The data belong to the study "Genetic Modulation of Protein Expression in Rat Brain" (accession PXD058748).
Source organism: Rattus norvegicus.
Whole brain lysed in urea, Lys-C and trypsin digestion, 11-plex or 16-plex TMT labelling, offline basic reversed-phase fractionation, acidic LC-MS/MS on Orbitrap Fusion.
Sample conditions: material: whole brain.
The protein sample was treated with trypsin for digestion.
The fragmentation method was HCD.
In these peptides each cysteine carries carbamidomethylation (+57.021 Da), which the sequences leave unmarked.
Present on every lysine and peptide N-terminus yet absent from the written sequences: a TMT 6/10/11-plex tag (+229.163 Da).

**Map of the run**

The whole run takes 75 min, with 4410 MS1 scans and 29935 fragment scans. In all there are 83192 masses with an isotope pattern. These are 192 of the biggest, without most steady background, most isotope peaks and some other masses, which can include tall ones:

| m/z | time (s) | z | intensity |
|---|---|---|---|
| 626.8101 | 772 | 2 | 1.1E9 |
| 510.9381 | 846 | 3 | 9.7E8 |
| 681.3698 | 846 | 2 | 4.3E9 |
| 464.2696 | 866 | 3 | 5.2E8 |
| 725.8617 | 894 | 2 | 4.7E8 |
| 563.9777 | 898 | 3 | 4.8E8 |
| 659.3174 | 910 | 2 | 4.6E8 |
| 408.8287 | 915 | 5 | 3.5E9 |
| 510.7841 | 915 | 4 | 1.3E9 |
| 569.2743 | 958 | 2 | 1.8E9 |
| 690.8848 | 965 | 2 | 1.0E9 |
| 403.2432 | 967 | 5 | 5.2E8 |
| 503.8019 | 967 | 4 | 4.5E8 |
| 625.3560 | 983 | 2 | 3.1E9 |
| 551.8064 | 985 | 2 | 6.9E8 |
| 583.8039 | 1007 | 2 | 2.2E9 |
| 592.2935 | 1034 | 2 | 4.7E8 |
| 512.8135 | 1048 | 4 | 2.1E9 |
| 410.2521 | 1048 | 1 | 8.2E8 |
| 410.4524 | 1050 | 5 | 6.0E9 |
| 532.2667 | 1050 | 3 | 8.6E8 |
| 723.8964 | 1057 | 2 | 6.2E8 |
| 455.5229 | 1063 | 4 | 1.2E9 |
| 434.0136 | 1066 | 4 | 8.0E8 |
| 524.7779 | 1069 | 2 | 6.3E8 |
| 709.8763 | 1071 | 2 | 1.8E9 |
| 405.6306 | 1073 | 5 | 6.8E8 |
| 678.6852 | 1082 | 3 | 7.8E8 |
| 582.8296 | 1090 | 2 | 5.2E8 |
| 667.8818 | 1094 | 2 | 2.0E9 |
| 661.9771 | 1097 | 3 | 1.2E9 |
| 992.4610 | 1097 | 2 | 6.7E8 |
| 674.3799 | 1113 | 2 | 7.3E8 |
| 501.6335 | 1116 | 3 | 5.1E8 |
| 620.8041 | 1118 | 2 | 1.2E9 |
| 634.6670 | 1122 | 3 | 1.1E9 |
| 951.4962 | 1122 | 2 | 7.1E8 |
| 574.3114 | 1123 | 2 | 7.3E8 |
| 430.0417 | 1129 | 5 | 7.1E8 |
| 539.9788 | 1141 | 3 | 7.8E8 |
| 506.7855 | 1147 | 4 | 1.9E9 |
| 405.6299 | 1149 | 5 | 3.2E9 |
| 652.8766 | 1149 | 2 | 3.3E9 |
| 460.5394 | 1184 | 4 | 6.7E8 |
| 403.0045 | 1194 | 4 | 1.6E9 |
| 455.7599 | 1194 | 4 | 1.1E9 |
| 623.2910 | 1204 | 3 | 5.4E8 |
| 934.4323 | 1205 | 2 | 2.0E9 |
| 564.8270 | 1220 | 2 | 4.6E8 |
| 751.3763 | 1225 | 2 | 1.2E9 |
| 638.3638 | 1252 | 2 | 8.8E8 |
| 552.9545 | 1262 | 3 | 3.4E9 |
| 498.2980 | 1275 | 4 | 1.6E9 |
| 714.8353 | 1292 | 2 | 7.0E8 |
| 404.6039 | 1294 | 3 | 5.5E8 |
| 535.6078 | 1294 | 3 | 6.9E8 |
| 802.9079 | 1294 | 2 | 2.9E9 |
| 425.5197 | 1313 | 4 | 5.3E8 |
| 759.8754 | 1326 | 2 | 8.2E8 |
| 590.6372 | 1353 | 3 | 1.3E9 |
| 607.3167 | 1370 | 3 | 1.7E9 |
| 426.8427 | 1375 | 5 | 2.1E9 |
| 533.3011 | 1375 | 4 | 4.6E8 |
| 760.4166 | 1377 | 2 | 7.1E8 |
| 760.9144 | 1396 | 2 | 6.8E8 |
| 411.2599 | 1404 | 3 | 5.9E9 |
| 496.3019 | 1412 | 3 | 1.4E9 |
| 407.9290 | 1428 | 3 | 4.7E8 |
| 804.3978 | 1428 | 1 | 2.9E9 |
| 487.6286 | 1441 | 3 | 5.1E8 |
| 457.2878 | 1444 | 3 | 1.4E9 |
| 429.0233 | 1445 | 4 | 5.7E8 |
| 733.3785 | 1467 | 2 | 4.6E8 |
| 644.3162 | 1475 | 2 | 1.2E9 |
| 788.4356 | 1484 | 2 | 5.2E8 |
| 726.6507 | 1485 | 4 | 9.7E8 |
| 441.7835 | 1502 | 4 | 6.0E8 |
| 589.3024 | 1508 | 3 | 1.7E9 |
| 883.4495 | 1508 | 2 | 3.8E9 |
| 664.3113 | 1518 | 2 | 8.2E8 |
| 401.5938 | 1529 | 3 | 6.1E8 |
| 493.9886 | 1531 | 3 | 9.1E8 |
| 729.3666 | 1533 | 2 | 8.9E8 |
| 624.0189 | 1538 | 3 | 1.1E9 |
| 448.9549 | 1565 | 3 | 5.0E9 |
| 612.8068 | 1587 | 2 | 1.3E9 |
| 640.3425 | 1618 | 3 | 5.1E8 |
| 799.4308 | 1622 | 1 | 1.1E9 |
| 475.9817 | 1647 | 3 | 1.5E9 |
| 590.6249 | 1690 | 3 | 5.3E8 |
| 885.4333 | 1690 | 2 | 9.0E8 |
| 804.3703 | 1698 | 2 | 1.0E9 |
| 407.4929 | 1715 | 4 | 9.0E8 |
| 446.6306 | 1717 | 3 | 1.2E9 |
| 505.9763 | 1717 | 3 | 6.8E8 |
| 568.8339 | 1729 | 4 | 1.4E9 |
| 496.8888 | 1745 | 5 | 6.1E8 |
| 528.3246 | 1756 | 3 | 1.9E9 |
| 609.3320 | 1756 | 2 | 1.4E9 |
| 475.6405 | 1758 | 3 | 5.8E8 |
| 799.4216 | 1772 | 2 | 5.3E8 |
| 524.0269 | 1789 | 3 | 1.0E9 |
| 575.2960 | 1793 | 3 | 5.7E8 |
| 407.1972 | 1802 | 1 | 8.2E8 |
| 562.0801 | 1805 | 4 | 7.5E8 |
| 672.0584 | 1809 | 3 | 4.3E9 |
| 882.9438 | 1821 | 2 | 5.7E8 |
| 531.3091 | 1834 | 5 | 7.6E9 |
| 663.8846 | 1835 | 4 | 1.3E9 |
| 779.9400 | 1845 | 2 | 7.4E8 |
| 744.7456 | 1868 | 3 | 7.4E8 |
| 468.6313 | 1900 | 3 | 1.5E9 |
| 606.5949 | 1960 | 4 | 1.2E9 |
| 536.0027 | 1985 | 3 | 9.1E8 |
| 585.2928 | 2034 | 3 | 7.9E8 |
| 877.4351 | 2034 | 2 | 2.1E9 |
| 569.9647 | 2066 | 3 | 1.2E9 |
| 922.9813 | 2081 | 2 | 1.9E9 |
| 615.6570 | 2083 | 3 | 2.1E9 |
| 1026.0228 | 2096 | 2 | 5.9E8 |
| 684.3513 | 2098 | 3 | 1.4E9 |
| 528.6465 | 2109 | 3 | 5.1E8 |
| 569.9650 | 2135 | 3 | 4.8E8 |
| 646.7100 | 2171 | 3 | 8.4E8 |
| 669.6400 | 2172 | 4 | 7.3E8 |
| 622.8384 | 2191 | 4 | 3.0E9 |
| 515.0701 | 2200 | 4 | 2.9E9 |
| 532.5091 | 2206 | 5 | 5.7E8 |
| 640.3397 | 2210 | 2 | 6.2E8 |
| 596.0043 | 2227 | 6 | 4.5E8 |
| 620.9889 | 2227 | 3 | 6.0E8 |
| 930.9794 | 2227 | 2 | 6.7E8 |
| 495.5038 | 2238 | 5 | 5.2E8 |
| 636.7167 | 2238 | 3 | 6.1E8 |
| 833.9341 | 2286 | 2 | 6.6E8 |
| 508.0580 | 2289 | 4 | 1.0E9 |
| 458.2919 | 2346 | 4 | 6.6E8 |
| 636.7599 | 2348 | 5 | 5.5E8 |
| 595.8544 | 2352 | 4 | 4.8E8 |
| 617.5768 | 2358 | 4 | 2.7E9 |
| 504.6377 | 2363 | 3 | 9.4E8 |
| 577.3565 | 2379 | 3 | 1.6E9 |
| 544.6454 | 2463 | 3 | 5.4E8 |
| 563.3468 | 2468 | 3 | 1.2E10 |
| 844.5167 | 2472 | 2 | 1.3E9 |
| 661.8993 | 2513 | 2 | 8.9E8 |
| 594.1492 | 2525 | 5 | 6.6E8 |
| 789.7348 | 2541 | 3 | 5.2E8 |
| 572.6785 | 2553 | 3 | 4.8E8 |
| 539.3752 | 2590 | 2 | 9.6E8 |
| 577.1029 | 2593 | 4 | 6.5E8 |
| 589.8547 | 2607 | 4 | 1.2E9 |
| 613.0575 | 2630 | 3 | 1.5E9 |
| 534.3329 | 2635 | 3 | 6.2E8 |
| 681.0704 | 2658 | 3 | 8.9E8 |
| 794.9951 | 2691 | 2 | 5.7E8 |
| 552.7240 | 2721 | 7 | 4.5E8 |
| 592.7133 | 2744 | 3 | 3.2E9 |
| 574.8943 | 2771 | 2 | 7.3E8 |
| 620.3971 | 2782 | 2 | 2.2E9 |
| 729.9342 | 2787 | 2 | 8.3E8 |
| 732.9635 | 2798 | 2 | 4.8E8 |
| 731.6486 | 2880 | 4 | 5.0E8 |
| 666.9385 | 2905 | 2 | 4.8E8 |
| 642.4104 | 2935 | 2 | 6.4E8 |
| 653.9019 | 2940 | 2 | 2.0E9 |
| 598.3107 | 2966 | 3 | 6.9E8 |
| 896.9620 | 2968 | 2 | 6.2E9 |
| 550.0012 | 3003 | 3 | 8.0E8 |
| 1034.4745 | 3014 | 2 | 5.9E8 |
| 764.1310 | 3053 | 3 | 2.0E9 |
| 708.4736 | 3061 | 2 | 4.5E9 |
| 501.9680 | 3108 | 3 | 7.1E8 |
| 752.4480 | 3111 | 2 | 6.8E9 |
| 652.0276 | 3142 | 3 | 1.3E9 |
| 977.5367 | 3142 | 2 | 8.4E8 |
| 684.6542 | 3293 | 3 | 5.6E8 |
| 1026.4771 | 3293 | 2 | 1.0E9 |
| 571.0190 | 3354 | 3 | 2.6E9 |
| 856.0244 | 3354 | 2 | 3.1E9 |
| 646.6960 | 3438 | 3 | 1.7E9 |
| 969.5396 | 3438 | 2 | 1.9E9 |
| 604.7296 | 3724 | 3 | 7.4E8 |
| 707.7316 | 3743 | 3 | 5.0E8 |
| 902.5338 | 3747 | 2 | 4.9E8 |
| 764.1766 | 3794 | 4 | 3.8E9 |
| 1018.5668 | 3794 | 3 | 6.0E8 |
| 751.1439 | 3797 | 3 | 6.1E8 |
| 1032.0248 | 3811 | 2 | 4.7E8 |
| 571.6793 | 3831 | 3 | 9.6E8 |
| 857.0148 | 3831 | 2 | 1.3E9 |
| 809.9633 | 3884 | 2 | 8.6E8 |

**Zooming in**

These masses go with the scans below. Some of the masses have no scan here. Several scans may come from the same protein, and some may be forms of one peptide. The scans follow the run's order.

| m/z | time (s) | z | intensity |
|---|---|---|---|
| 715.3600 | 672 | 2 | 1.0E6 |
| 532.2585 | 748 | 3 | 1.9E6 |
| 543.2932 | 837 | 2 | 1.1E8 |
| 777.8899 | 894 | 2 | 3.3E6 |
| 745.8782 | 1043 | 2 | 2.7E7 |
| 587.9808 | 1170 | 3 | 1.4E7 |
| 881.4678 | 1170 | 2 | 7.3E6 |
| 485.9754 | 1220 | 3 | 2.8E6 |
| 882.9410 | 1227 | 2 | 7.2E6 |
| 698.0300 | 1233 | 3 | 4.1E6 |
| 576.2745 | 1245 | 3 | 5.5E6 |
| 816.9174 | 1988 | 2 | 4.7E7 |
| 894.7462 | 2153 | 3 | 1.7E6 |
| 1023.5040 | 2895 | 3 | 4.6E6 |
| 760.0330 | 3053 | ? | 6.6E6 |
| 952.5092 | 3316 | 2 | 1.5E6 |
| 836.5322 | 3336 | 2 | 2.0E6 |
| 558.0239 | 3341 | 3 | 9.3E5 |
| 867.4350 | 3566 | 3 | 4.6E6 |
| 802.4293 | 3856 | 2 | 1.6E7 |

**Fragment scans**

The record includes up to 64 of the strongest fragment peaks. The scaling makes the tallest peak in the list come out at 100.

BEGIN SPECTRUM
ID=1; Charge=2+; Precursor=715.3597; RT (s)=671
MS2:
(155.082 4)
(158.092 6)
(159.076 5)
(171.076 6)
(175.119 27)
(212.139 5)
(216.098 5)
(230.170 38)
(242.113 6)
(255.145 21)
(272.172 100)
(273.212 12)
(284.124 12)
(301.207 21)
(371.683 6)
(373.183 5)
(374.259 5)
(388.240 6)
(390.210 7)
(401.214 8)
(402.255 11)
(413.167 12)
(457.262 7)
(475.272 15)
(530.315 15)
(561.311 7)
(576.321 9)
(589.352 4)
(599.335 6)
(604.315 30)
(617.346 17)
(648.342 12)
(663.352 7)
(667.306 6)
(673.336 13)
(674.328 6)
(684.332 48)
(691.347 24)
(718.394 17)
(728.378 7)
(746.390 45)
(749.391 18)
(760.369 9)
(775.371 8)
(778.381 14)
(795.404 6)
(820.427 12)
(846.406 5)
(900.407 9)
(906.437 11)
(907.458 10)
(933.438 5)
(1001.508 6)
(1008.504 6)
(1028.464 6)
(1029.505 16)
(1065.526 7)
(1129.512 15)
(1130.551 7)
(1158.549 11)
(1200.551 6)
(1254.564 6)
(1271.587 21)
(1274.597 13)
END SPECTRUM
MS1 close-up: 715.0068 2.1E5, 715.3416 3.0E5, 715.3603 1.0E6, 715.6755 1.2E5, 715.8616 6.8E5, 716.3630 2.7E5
Suggested sequence: ATQSEPGEEPR
Confidence: firm, 99%
From: Protein phosphatase 1 regulatory subunit 1B (Ppp1r1b, Q6J4I0)
Fragment assignments: [(155.082, "int. PG"), (158.092, "y1-NH3"), (175.119, "y1"), (216.098, "int. QS"), (230.170, "tag ion"), (255.145, "y2-NH3"), (272.172, "y2"), (273.212, "a1"), (284.124, "int. EPG"), (301.207, "b1"), (374.259, "a2"), (401.214, "y3"), (402.255, "b2"), (413.167, "int. EPGE"), (530.315, "b3"), (589.352, "a4"), (599.335, "b4-H2O"), (617.346, "b4"), (667.306, "y6-NH3"), (684.332, "y6"), (718.394, "a5"), (728.378, "b5-H2O"), (746.390, "b5"), (900.407, "y8"), (1001.508, "a8"), (1028.464, "y9"), (1029.505, "b8"), (1129.512, "y10"), (1130.551, "a9"), (1158.549, "b9")]

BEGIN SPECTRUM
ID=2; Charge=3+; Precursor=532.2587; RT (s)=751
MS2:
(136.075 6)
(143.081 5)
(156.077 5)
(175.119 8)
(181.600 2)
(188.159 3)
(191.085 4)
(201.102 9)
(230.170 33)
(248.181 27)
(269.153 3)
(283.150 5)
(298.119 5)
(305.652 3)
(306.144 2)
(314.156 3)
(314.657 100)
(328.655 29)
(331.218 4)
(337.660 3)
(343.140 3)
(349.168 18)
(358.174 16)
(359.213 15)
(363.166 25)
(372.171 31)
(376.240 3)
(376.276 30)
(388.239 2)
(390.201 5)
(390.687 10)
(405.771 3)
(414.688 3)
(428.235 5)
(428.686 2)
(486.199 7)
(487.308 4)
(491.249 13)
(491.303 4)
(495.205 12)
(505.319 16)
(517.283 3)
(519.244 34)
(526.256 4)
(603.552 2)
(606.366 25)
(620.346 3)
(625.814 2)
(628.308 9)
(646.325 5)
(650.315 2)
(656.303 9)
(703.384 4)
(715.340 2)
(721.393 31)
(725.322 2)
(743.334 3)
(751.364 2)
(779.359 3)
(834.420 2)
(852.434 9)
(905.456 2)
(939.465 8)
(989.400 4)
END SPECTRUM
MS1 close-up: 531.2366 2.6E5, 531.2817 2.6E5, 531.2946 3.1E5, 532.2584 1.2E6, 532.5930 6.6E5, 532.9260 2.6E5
Suggested sequence: ECHSMDTEK
Confidence: firm, 99%
From: Vacuolar protein sorting 13 homolog D (Vps13d, A0A8I6GHP9)
Fragment assignments: [(230.170, "tag ion"), (328.655, "b3^2+"), (331.218, "a1"), (359.213, "b1"), (363.166, "b4-H2O^2+"), (372.171, "b4^2+"), (376.276, "y1"), (428.686, "b5-H2O^2+"), (486.199, "b6-H2O^2+"), (487.308, "y2-H2O"), (491.249, "a2"), (495.205, "b6^2+"), (505.319, "y2"), (519.244, "b2"), (526.256, "precursor-H2O^3+"), (606.366, "y3"), (628.308, "a3"), (656.303, "b3"), (703.384, "y4-H2O"), (715.340, "a4"), (721.393, "y4"), (725.322, "b4-H2O"), (743.334, "b4"), (834.420, "y5-H2O"), (852.434, "y5"), (939.465, "y6"), (989.400, "b6")]

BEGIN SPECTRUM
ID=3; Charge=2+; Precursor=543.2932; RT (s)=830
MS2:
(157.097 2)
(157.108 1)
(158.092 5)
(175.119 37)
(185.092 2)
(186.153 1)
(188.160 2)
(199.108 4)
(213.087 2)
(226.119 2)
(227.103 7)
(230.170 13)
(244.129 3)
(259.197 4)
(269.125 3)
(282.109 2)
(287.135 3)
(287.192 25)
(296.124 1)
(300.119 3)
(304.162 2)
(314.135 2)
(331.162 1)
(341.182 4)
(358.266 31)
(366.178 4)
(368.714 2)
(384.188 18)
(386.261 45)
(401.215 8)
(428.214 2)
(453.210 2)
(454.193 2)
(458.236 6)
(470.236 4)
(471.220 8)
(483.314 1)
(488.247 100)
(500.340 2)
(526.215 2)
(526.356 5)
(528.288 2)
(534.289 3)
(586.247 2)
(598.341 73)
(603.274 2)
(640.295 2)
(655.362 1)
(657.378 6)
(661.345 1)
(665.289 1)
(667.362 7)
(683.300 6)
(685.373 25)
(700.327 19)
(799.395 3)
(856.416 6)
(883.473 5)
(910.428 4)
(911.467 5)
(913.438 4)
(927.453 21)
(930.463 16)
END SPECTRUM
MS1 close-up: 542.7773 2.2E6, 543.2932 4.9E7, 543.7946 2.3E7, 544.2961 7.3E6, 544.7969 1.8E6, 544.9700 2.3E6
Suggested sequence: GVPDSPER
Confidence: firm, 99%
From: Glutamate decarboxylase 1 (Gad1, P18088)
Fragment assignments: [(157.097, "int. SP-CO"), (157.108, "y1-H2O"), (158.092, "y1-NH3"), (175.119, "y1"), (185.092, "int. SP"), (199.108, "int. PE-CO"), (213.087, "int. PD"), (227.103, "int. PE"), (230.170, "tag ion"), (259.197, "a1"), (282.109, "int. PDS-H2O"), (287.135, "y2-NH3"), (287.192, "b1"), (296.124, "int. SPE-H2O"), (300.119, "int. PDS"), (304.162, "y2"), (314.135, "int. SPE"), (358.266, "a2"), (384.188, "y3-NH3"), (386.261, "b2"), (401.215, "y3"), (470.236, "y4-H2O"), (471.220, "y4-NH3"), (483.314, "b3"), (488.247, "y4"), (526.215, "int. PDSPE"), (534.289, "precursor-H2O^2+"), (586.247, "y5-NH3"), (598.341, "b4"), (603.274, "y5"), (657.378, "a5"), (667.362, "b5-H2O"), (683.300, "y6-NH3"), (685.373, "b5"), (700.327, "y6"), (799.395, "y7"), (883.473, "a7"), (911.467, "b7")]

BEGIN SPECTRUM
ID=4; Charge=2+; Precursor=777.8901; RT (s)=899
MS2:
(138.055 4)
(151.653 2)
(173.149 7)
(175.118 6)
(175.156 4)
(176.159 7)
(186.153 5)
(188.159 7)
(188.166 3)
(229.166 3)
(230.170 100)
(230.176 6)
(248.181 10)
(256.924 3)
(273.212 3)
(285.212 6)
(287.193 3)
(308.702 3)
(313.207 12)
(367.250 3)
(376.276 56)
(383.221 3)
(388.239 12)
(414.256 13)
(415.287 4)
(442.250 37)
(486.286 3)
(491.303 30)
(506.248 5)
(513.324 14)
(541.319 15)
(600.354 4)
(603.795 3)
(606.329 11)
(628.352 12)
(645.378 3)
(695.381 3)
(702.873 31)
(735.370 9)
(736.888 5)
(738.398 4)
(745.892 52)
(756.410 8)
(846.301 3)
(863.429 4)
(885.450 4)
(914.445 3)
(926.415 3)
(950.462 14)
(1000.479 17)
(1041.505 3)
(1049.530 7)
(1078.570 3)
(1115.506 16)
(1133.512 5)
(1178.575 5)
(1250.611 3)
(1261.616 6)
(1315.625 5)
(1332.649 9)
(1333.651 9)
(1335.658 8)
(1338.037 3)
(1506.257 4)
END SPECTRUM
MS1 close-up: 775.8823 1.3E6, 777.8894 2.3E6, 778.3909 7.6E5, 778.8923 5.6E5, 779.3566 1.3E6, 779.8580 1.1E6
Suggested sequence: M[Oxidation]EVSQEDDK
Confidence: firm, 99%
From: Citron rho-interacting kinase (Cit, E9PSL7)
Fragment assignments: [(230.170, "tag ion"), (376.276, "y1"), (442.250, "b2-CH4SO"), (491.303, "y2"), (506.248, "b2"), (541.319, "b3-CH4SO"), (606.329, "y3"), (628.352, "b4-CH4SO"), (735.370, "y4"), (745.892, "precursor-CH4SO^2+"), (756.410, "b5-CH4SO"), (863.429, "y5"), (885.450, "b6-CH4SO"), (950.462, "y6"), (1000.479, "b7-CH4SO"), (1049.530, "y7"), (1115.506, "b8-CH4SO"), (1178.575, "y8")]

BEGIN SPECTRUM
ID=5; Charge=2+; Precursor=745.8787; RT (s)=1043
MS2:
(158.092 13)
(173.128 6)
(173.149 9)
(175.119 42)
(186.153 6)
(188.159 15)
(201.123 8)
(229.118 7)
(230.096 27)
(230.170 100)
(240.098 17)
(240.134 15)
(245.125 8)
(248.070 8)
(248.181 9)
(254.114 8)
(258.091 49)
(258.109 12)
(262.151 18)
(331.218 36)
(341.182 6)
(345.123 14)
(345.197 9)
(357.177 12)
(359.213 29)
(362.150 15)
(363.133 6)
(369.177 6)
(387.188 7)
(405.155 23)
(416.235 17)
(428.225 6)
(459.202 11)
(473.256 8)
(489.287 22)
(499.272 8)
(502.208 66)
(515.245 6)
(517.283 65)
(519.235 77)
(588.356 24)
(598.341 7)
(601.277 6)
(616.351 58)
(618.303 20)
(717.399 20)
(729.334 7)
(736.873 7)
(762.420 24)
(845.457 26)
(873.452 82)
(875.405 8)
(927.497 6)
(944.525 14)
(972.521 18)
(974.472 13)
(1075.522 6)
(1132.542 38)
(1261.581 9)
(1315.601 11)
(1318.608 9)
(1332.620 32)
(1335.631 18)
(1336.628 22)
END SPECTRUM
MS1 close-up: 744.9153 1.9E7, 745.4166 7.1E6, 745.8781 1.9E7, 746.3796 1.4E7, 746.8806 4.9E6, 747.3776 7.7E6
Suggested sequence: EGTVEQVPCSR
Confidence: firm, 99%
From: Rab proteins geranylgeranyltransferase component A 1 (Chm, P37727)
Fragment assignments: [(158.092, "y1-NH3"), (173.128, "int. TV-CO"), (175.119, "y1"), (201.123, "int. TV"), (229.118, "int. VE"), (230.096, "int. PC-CO"), (230.170, "tag ion"), (240.098, "int. EQ-H2O"), (245.125, "y2-NH3"), (248.070, "int. CS"), (258.091, "int. PC"), (258.109, "int. EQ"), (262.151, "y2"), (331.218, "a1"), (345.123, "int. PCS"), (357.177, "int. VEQ"), (359.213, "b1"), (387.188, "int. GTVE"), (405.155, "y3-NH3"), (416.235, "b2"), (489.287, "a3"), (499.272, "b3-H2O"), (502.208, "y4-NH3"), (517.283, "b3"), (519.235, "y4"), (588.356, "a4"), (598.341, "b4-H2O"), (601.277, "y5-NH3"), (616.351, "b4"), (618.303, "y5"), (729.334, "y6-NH3"), (736.873, "precursor-H2O^2+"), (845.457, "a6"), (873.452, "b6"), (875.405, "y7"), (944.525, "a7"), (972.521, "b7"), (974.472, "y8"), (1075.522, "y9"), (1132.542, "y10")]

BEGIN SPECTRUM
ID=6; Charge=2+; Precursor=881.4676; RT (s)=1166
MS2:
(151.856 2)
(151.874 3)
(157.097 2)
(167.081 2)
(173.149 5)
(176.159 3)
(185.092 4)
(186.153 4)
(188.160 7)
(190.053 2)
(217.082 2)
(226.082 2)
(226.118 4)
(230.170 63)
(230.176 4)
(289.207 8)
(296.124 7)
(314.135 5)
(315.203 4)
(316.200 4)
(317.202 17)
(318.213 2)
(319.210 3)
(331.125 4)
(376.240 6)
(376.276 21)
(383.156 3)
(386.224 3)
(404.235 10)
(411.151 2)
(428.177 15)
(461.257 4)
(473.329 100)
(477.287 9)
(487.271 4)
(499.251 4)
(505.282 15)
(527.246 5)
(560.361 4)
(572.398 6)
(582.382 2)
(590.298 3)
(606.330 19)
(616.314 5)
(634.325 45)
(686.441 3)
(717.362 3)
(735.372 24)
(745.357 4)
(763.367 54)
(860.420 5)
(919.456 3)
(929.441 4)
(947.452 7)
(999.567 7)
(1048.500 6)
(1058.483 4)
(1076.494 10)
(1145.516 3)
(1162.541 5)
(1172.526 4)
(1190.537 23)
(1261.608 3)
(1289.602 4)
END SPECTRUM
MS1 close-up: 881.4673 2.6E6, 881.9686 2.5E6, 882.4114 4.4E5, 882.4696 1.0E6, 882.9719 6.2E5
Suggested sequence: SSTEEPSENVPK
Confidence: firm, 99%
From: Rab proteins geranylgeranyltransferase component A 1 (Chm, P37727)
Fragment assignments: [(157.097, "int. PS-CO"), (167.081, "int. PS-H2O"), (185.092, "int. PS"), (217.082, "int. SE"), (230.170, "tag ion"), (289.207, "a1"), (296.124, "int. EPS-H2O"), (314.135, "int. EPS"), (317.202, "b1"), (331.125, "int. SEN"), (376.240, "a2"), (376.276, "y1"), (386.224, "b2-H2O"), (404.235, "b2"), (428.177, "int. PSEN"), (473.329, "y2"), (477.287, "a3"), (487.271, "b3-H2O"), (505.282, "b3"), (527.246, "int. PSENV"), (572.398, "y3"), (606.330, "a4"), (616.314, "b4-H2O"), (634.325, "b4"), (686.441, "y4"), (735.372, "a5"), (745.357, "b5-H2O"), (763.367, "b5"), (860.420, "b6"), (919.456, "a7"), (929.441, "b7-H2O"), (947.452, "b7"), (999.567, "y7"), (1048.500, "a8"), (1058.483, "b8-H2O"), (1076.494, "b8"), (1162.541, "a9"), (1172.526, "b9-H2O"), (1190.537, "b9"), (1261.608, "a10"), (1289.602, "b10")]

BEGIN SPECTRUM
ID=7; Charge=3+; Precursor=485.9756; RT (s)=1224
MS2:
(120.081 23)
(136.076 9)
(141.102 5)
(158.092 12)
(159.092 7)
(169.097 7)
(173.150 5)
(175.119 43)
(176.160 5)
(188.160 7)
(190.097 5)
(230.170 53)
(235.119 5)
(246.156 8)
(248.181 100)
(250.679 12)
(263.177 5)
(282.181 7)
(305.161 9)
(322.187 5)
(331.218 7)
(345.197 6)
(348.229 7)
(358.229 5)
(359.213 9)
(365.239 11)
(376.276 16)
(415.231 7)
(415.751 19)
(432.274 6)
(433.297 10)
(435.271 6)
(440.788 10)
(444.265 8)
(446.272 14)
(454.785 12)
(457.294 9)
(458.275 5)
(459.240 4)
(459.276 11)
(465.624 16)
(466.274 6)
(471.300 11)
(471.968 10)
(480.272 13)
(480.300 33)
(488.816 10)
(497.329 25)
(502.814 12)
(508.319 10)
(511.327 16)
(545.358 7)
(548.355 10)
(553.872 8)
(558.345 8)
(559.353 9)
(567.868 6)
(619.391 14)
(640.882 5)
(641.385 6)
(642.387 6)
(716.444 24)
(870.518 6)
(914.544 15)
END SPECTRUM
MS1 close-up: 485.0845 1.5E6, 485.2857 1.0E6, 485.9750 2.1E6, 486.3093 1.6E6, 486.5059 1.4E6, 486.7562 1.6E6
Suggested sequence: RRPTPALLFR
Confidence: firm, 99%
From: Protein phosphatase 1 regulatory subunit 1B (Ppp1r1b, Q6J4I0)
Fragment assignments: [(120.081, "F immonium"), (158.092, "y1-NH3"), (175.119, "y1"), (230.170, "tag ion"), (263.177, "b2-NH3^2+"), (282.181, "int. PAL"), (305.161, "y2-NH3"), (322.187, "y2"), (435.271, "y3"), (446.272, "b6-NH3^2+"), (454.785, "b6^2+"), (480.300, "precursor-NH3^3+"), (502.814, "b7-NH3^2+"), (511.327, "b7^2+"), (548.355, "y4"), (559.353, "b8-NH3^2+"), (567.868, "b8^2+"), (619.391, "y5"), (716.444, "y6"), (914.544, "y8")]

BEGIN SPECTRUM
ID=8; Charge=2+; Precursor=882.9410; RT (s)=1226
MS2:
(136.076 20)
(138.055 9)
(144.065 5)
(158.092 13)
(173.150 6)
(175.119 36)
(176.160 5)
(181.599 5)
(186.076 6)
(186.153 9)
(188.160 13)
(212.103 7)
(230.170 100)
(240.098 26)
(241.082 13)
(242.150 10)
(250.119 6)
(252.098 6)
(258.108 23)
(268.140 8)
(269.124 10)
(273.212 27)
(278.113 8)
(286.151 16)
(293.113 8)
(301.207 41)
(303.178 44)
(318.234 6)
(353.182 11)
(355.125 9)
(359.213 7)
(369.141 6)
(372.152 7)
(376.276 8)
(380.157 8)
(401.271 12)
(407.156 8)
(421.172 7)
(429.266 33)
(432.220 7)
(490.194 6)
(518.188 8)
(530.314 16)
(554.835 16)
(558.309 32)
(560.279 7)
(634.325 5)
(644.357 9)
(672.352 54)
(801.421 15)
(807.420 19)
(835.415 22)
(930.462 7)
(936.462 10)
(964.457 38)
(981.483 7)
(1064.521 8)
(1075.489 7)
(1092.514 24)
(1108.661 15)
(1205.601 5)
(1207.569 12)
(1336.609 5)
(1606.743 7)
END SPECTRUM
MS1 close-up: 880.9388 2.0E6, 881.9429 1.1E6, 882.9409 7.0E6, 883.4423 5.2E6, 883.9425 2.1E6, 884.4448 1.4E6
Suggested sequence: AQENYEQLQEQR
Confidence: firm, 99%
From: Coiled-coil domain containing 177 (Ccdc177, D4A8V2)
Fragment assignments: [(136.076, "Y immonium"), (158.092, "y1-NH3"), (175.119, "y1"), (230.170, "tag ion"), (240.098, "int. QE-H2O"), (242.150, "int. QL"), (250.119, "int. NY-CO"), (258.108, "int. QE"), (273.212, "a1"), (278.113, "int. NY"), (286.151, "y2-NH3"), (293.113, "int. YE"), (301.207, "b1"), (303.178, "y2"), (372.152, "int. QEN"), (401.271, "a2"), (407.156, "int. ENY"), (421.172, "int. YEQ"), (429.266, "b2"), (432.220, "y3"), (530.314, "a3"), (558.309, "b3"), (560.279, "y4"), (644.357, "a4"), (672.352, "b4"), (801.421, "y6"), (807.420, "a5"), (835.415, "b5"), (930.462, "y7"), (936.462, "a6"), (964.457, "b6"), (1064.521, "a7"), (1075.489, "b7-NH3"), (1092.514, "b7"), (1205.601, "b8"), (1207.569, "y9"), (1336.609, "y10")]

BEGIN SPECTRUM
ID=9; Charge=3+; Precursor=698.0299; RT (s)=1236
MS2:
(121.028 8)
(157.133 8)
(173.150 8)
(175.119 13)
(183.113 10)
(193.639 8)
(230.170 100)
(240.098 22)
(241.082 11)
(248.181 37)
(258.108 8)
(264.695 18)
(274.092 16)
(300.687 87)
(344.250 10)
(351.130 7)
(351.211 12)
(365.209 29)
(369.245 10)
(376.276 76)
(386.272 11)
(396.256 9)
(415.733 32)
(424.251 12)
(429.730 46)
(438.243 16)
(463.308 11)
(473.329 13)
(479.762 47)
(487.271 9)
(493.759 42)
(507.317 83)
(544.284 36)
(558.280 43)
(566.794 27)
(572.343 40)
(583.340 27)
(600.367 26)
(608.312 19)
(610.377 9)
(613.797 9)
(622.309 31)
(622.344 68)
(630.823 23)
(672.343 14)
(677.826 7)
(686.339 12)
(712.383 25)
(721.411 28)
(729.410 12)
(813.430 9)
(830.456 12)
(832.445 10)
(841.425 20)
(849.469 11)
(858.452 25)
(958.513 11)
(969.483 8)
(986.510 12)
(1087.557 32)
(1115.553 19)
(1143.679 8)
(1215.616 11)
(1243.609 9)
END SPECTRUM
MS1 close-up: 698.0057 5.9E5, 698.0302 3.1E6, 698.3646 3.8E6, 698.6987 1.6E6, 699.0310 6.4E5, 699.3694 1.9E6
Suggested sequence: RVDEEQEQQVDMK
Confidence: firm, 99%
From: Alpha-mannosidase (Man2a2, A0A0G2JWG1)
Fragment assignments: [(193.639, "b1^2+"), (230.170, "tag ion"), (240.098, "int. EQ-H2O"), (258.108, "int. EQ"), (300.687, "b3^2+"), (365.209, "b4^2+"), (376.276, "y1"), (386.272, "b1"), (429.730, "b5^2+"), (493.759, "b6^2+"), (507.317, "y2"), (558.280, "b7^2+"), (583.340, "b3-NH3"), (600.367, "b3"), (613.797, "b8-NH3^2+"), (622.309, "b8^2+"), (622.344, "y3"), (677.826, "b9-NH3^2+"), (686.339, "b9^2+"), (712.383, "b4-NH3"), (721.411, "y4"), (729.410, "b4"), (830.456, "a5"), (832.445, "y5-NH3"), (841.425, "b5-NH3"), (849.469, "y5"), (858.452, "b5"), (958.513, "a6"), (969.483, "b6-NH3"), (986.510, "b6"), (1087.557, "a7"), (1115.553, "b7"), (1215.616, "a8"), (1243.609, "b8")]

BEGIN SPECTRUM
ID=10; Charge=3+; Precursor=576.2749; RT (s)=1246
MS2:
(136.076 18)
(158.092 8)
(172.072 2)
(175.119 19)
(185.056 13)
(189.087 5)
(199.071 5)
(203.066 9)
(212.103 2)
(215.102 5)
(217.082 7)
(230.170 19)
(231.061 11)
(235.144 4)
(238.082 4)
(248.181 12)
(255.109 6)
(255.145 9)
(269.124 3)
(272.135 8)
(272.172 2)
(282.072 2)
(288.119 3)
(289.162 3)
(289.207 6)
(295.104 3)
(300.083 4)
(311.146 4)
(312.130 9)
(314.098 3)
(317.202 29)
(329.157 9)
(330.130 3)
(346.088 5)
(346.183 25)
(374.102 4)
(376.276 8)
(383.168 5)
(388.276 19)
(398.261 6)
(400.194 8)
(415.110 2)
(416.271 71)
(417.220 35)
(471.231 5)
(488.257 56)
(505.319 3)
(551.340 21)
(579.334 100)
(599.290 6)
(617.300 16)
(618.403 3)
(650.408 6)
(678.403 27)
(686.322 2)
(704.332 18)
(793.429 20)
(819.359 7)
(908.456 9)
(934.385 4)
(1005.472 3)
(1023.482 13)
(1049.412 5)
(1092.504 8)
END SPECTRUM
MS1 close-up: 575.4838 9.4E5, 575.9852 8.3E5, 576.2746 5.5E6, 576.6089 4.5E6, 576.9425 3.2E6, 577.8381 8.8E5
Suggested sequence: SVYVDDDSEAAGNR
Confidence: firm, 99%
From: Adhesion G protein-coupled receptor L1 (Adgrl1, O88917)
Fragment assignments: [(136.076, "Y immonium"), (158.092, "y1-NH3"), (172.072, "int. GN"), (175.119, "y1"), (185.056, "int. DS-H2O"), (189.087, "int. SE-CO"), (199.071, "int. SE-H2O"), (203.066, "int. DS"), (215.102, "int. VD"), (217.082, "int. SE"), (230.170, "tag ion"), (231.061, "int. DD"), (272.135, "y2-NH3"), (288.119, "int. SEA"), (289.162, "y2"), (289.207, "a1"), (317.202, "b1"), (329.157, "y3-NH3"), (330.130, "int. VDD"), (346.088, "int. DDD"), (346.183, "y3"), (388.276, "a2"), (398.261, "b2-H2O"), (400.194, "y4-NH3"), (416.271, "b2"), (417.220, "y4"), (471.231, "y5-NH3"), (488.257, "y5"), (551.340, "a3"), (579.334, "b3"), (599.290, "y6-H2O"), (617.300, "y6"), (650.408, "a4"), (678.403, "b4"), (686.322, "y7-H2O"), (704.332, "y7"), (793.429, "b5"), (819.359, "y8"), (908.456, "b6"), (934.385, "y9"), (1005.472, "b7-H2O"), (1023.482, "b7"), (1049.412, "y10"), (1092.504, "b8-H2O")]

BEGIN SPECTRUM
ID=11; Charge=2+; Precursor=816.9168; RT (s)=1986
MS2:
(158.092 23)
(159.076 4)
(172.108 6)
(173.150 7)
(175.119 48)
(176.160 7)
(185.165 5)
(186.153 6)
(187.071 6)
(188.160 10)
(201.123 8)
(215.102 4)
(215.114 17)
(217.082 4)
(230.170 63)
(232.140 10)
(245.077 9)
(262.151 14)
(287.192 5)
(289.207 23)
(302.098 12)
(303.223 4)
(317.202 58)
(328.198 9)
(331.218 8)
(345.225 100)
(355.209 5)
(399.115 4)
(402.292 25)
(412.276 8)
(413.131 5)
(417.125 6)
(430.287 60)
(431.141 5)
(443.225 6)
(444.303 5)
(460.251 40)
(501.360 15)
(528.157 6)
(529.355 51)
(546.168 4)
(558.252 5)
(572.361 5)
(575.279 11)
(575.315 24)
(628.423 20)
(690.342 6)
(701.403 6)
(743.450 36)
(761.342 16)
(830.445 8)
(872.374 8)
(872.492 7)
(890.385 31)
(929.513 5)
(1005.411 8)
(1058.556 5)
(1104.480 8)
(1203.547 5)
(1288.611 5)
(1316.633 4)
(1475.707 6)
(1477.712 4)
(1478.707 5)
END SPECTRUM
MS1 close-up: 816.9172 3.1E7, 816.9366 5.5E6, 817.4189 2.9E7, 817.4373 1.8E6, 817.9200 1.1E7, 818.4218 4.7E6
Suggested sequence: SLVVDEGEDDLGR
Confidence: firm, 99%
From: Copper chaperone for superoxide dismutase (Ccs, Q9JK72)
Fragment assignments: [(158.092, "y1-NH3"), (159.076, "int. EG-CO"), (175.119, "y1"), (187.071, "int. EG"), (215.102, "int. VD"), (215.114, "y2-NH3"), (217.082, "int. DE-CO"), (230.170, "tag ion"), (232.140, "y2"), (245.077, "int. DE"), (289.207, "a1"), (302.098, "int. DEG"), (317.202, "b1"), (328.198, "y3-NH3"), (345.225, "y3"), (402.292, "a2"), (412.276, "b2-H2O"), (417.125, "int. GEDD"), (430.287, "b2"), (431.141, "int. DEGE"), (443.225, "y4-NH3"), (460.251, "y4"), (501.360, "a3"), (529.355, "b3"), (558.252, "y5-NH3"), (575.279, "y5"), (628.423, "b4"), (743.450, "b5"), (761.342, "y7"), (872.374, "y8-H2O"), (872.492, "b6"), (890.385, "y8"), (929.513, "b7"), (1005.411, "y9"), (1058.556, "b8"), (1104.480, "y10"), (1203.547, "y11"), (1288.611, "b10"), (1316.633, "y12")]

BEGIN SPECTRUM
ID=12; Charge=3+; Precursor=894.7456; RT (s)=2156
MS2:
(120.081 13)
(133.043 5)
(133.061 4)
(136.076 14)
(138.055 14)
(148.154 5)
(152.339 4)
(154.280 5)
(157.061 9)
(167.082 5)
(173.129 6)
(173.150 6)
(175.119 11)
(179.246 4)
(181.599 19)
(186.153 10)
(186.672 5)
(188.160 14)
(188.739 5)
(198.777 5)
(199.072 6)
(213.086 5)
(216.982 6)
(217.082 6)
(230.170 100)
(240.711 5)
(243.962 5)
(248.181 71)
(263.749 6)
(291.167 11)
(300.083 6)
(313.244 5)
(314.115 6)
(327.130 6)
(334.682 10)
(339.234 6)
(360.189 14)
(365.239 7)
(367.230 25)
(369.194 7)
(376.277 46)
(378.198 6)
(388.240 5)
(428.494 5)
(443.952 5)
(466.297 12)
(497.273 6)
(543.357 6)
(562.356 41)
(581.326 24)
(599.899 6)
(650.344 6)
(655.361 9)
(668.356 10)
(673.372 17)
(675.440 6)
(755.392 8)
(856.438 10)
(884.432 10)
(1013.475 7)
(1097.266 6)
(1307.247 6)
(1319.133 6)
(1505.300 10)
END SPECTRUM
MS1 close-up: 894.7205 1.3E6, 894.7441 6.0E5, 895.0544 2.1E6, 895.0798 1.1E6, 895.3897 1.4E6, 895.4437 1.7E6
Suggested sequence: HVDSSEESLDSDDDCSLWK
Confidence: firm, 99%
From: Phosphorylated adapter RNA export protein (Phax, Q63068)
Fragment assignments: [(133.043, "C(cam) immonium"), (230.170, "tag ion"), (291.167, "b3^2+"), (334.682, "b4^2+"), (339.234, "a1"), (367.230, "b1"), (369.194, "b5-H2O^2+"), (376.277, "y1"), (378.198, "b5^2+"), (466.297, "b2"), (562.356, "y2"), (581.326, "b3"), (650.344, "b4-H2O"), (668.356, "b4"), (675.440, "y3"), (755.392, "b5"), (856.438, "a6"), (884.432, "b6"), (1013.475, "b7")]

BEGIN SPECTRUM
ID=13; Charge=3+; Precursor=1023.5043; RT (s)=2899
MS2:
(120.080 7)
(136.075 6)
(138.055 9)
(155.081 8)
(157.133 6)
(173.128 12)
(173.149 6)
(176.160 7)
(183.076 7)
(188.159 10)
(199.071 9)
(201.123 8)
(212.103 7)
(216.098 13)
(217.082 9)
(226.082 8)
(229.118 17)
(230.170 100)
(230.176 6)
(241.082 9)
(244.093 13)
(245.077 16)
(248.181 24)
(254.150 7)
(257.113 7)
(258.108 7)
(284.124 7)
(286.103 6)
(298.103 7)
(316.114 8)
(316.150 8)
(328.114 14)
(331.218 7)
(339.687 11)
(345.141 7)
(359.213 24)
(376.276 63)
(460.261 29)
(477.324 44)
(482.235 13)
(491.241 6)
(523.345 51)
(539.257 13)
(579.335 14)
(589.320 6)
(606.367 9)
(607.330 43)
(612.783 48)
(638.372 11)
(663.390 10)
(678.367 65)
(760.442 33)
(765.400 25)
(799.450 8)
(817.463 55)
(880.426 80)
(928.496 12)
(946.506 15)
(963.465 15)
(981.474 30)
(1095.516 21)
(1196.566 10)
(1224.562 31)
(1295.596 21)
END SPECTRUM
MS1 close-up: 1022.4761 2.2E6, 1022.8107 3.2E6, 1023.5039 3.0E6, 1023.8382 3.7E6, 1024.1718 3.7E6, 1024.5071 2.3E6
Suggested sequence: ETFASDTNEALASLDEAQEGPGETK
Confidence: firm, 99%
From: Phosphorylated adapter RNA export protein (Phax, Q63068)
Fragment assignments: [(120.080, "F immonium"), (155.081, "int. GP"), (173.128, "int. SL-CO"), (199.071, "int. DT-H2O"), (201.123, "int. SL"), (212.103, "int. GPG"), (216.098, "int. TN"), (217.082, "int. DT"), (226.082, "int. NE-H2O"), (229.118, "int. LD"), (230.170, "tag ion"), (244.093, "int. NE"), (245.077, "int. DE"), (258.108, "int. QE"), (284.124, "int. EGP"), (298.103, "int. DEA-H2O"), (316.114, "int. DEA"), (316.150, "int. SLD"), (331.218, "a1"), (345.141, "int. TNE"), (359.213, "b1"), (376.276, "y1"), (460.261, "b2"), (477.324, "y2"), (579.335, "a3"), (589.320, "b3-H2O"), (606.367, "y3"), (607.330, "b3"), (663.390, "y4"), (678.367, "b4"), (760.442, "y5"), (765.400, "b5"), (799.450, "y6-H2O"), (817.463, "y6"), (880.426, "b6"), (928.496, "y7-H2O"), (946.506, "y7"), (963.465, "b7-H2O"), (981.474, "b7"), (1095.516, "b8"), (1196.566, "a9"), (1224.562, "b9"), (1295.596, "b10")]

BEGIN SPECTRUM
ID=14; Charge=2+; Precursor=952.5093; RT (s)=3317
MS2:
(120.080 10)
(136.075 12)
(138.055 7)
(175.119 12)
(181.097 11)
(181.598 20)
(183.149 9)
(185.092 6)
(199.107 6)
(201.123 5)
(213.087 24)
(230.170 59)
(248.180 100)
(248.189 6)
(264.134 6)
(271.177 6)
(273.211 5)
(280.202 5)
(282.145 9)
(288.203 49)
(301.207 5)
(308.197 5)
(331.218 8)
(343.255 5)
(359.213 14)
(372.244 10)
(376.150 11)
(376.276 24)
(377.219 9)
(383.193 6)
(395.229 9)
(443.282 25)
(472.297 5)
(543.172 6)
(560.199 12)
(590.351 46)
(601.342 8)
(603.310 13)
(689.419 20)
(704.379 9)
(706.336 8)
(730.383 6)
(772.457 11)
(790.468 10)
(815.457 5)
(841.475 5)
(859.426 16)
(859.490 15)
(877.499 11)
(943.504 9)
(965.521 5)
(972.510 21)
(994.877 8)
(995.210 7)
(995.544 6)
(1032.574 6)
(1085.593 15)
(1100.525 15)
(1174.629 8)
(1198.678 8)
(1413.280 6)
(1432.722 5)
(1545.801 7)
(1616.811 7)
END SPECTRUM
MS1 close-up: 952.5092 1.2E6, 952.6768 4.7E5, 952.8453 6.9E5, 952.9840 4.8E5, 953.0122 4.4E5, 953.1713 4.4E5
Suggested sequence: ELEEELLLSSEDLR
Confidence: firm, 99%
From: Breast cancer anti-estrogen resistance protein 3 homolog (Bcar3, D3ZAZ5)
Fragment assignments: [(175.119, "y1"), (230.170, "tag ion"), (271.177, "y2-NH3"), (288.203, "y2"), (331.218, "a1"), (359.213, "b1"), (472.297, "b2"), (601.342, "b3"), (706.336, "y6"), (730.383, "b4"), (859.426, "b5"), (943.504, "precursor-H2O^2+"), (972.510, "b6"), (1085.593, "b7"), (1174.629, "y10"), (1198.678, "b8"), (1432.722, "y12"), (1545.801, "y13"), (1616.811, "b12")]

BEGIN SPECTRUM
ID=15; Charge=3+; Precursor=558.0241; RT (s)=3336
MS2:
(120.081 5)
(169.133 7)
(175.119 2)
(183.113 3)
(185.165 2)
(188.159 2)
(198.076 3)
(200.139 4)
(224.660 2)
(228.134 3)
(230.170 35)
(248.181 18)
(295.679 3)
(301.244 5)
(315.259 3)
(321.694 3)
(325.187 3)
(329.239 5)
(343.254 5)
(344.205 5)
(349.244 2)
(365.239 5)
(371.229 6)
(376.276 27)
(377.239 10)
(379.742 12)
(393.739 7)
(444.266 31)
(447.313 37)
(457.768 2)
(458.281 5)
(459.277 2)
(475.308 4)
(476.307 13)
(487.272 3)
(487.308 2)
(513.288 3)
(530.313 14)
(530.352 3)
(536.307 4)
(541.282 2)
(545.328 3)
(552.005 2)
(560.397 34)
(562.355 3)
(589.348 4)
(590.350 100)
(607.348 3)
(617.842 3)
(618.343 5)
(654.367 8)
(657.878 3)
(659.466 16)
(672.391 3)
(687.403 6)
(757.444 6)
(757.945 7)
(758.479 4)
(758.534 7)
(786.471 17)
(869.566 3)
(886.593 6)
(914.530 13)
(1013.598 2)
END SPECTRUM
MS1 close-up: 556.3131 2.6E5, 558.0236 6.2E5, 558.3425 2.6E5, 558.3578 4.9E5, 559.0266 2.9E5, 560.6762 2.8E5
Suggested sequence: FVNPVQVVLAK
Confidence: firm, 99%
From: Vacuolar protein sorting 13 homolog D (Vps13d, A0A8I6GHP9)
Fragment assignments: [(120.081, "F immonium"), (200.139, "int. VQ-CO"), (228.134, "int. VQ"), (230.170, "tag ion"), (325.187, "int. PVQ"), (349.244, "a1"), (376.276, "y1"), (377.239, "b1"), (447.313, "y2"), (476.307, "b2"), (560.397, "y3"), (562.355, "a3"), (590.350, "b3"), (659.466, "y4"), (687.403, "b4"), (758.479, "a5"), (758.534, "y5"), (786.471, "b5"), (869.566, "y6-NH3"), (886.593, "y6"), (914.530, "b6"), (1013.598, "b7")]

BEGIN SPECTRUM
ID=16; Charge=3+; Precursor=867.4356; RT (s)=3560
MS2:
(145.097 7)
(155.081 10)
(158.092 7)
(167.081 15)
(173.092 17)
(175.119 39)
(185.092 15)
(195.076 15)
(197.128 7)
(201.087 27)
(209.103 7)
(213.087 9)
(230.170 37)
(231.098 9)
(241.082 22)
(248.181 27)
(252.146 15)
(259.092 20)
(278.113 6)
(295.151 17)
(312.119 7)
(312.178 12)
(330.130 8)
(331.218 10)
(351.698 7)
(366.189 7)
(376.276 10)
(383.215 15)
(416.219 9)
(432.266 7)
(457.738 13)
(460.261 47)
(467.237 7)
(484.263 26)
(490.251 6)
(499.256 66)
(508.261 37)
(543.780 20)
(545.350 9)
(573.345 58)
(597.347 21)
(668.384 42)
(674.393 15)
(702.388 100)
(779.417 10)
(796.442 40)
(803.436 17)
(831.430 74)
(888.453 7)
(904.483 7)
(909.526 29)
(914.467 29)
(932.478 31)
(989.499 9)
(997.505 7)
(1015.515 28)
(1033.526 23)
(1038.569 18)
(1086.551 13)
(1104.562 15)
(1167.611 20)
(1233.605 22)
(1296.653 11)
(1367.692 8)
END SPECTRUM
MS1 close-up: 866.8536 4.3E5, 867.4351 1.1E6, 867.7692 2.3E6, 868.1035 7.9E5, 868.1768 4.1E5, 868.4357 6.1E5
Suggested sequence: TELEETTAEAEEEIQALTAHR
Confidence: firm, 99%
From: Citron rho-interacting kinase (Cit, E9PSL7)
Fragment assignments: [(145.097, "int. TA-CO"), (155.081, "int. TA-H2O"), (158.092, "y1-NH3"), (173.092, "int. TA"), (175.119, "y1"), (201.087, "int. AE"), (209.103, "int. AH"), (213.087, "int. ET-H2O"), (230.170, "tag ion"), (231.098, "int. ET"), (241.082, "int. EE-H2O"), (259.092, "int. EE"), (295.151, "y2-NH3"), (312.119, "int. EAE-H2O"), (312.178, "y2"), (330.130, "int. EAE"), (331.218, "b1"), (366.189, "y3-NH3"), (383.215, "y3"), (432.266, "a2"), (460.261, "b2"), (467.237, "y4-NH3"), (484.263, "y4"), (545.350, "a3"), (573.345, "b3"), (597.347, "y5"), (668.384, "y6"), (674.393, "a4"), (702.388, "b4"), (779.417, "y7-NH3"), (796.442, "y7"), (803.436, "a5"), (831.430, "b5"), (904.483, "a6"), (909.526, "y8"), (914.467, "b6-H2O"), (932.478, "b6"), (1015.515, "b7-H2O"), (1033.526, "b7"), (1038.569, "y9"), (1086.551, "b8-H2O"), (1104.562, "b8"), (1167.611, "y10"), (1233.605, "b9"), (1296.653, "y11"), (1367.692, "y12")]

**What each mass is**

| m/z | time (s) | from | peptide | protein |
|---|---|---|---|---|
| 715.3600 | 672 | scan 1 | ATQSEPGEEPR | Ppp1r1b |
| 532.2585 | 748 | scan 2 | ECHSMDTEK | Vps13d |
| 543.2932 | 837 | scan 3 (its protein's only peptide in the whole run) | GVPDSPER | Gad1 (rests on one peptide) |
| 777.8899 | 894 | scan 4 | M[Oxidation]EVSQEDDK | Cit |
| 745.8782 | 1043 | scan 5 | EGTVEQVPCSR | Chm |
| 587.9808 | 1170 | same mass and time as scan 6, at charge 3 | SSTEEPSENVPK | Chm |
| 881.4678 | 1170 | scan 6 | SSTEEPSENVPK | Chm |
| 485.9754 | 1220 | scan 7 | RRPTPALLFR | Ppp1r1b |
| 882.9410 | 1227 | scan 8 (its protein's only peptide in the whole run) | AQENYEQLQEQR | Ccdc177 (rests on one peptide) |
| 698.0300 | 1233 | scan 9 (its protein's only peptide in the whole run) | RVDEEQEQQVDMK | Man2a2 (rests on one peptide) |
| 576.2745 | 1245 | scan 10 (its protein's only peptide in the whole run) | SVYVDDDSEAAGNR | Adgrl1 (rests on one peptide) |
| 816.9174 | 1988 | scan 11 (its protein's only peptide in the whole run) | SLVVDEGEDDLGR | Ccs (rests on one peptide) |
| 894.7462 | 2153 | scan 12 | HVDSSEESLDSDDDCSLWK | Phax |
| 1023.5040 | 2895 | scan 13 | ETFASDTNEALASLDEAQEGPGETK | Phax |
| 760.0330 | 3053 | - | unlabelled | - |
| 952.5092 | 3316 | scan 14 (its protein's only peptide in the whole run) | ELEEELLLSSEDLR | Bcar3 (rests on one peptide) |
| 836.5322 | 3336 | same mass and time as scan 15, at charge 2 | FVNPVQVVLAK | Vps13d |
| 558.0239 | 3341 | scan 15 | FVNPVQVVLAK | Vps13d |
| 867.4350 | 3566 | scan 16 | TELEETTAEAEEEIQALTAHR | Cit |
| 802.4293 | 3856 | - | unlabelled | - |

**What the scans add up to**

- Scans 1 and 7: 2 peptides of Protein phosphatase 1 regulatory subunit 1B (Ppp1r1b, Q6J4I0). These scans cover residues 31-40 and 186-196 of its 205 residues.
- Scans 2 and 15: 2 peptides of Vacuolar protein sorting 13 homolog D (Vps13d, A0A8I6GHP9). These scans cover residues 1531-1541 and 3132-3140 of its 4390 residues.
- Scans 4 and 16: 2 peptides of Citron rho-interacting kinase (Cit, E9PSL7). These scans cover residues 525-533 and 950-970 of its 2055 residues.
- Scans 5 and 6: 2 peptides of Rab proteins geranylgeranyltransferase component A 1 (Chm, P37727). These scans cover residues 188-199 and 265-275 of its 650 residues.
- Scans 12 and 13: 2 peptides of Phosphorylated adapter RNA export protein (Phax, Q63068). These scans cover residues 53-71 and 343-367 of its 385 residues.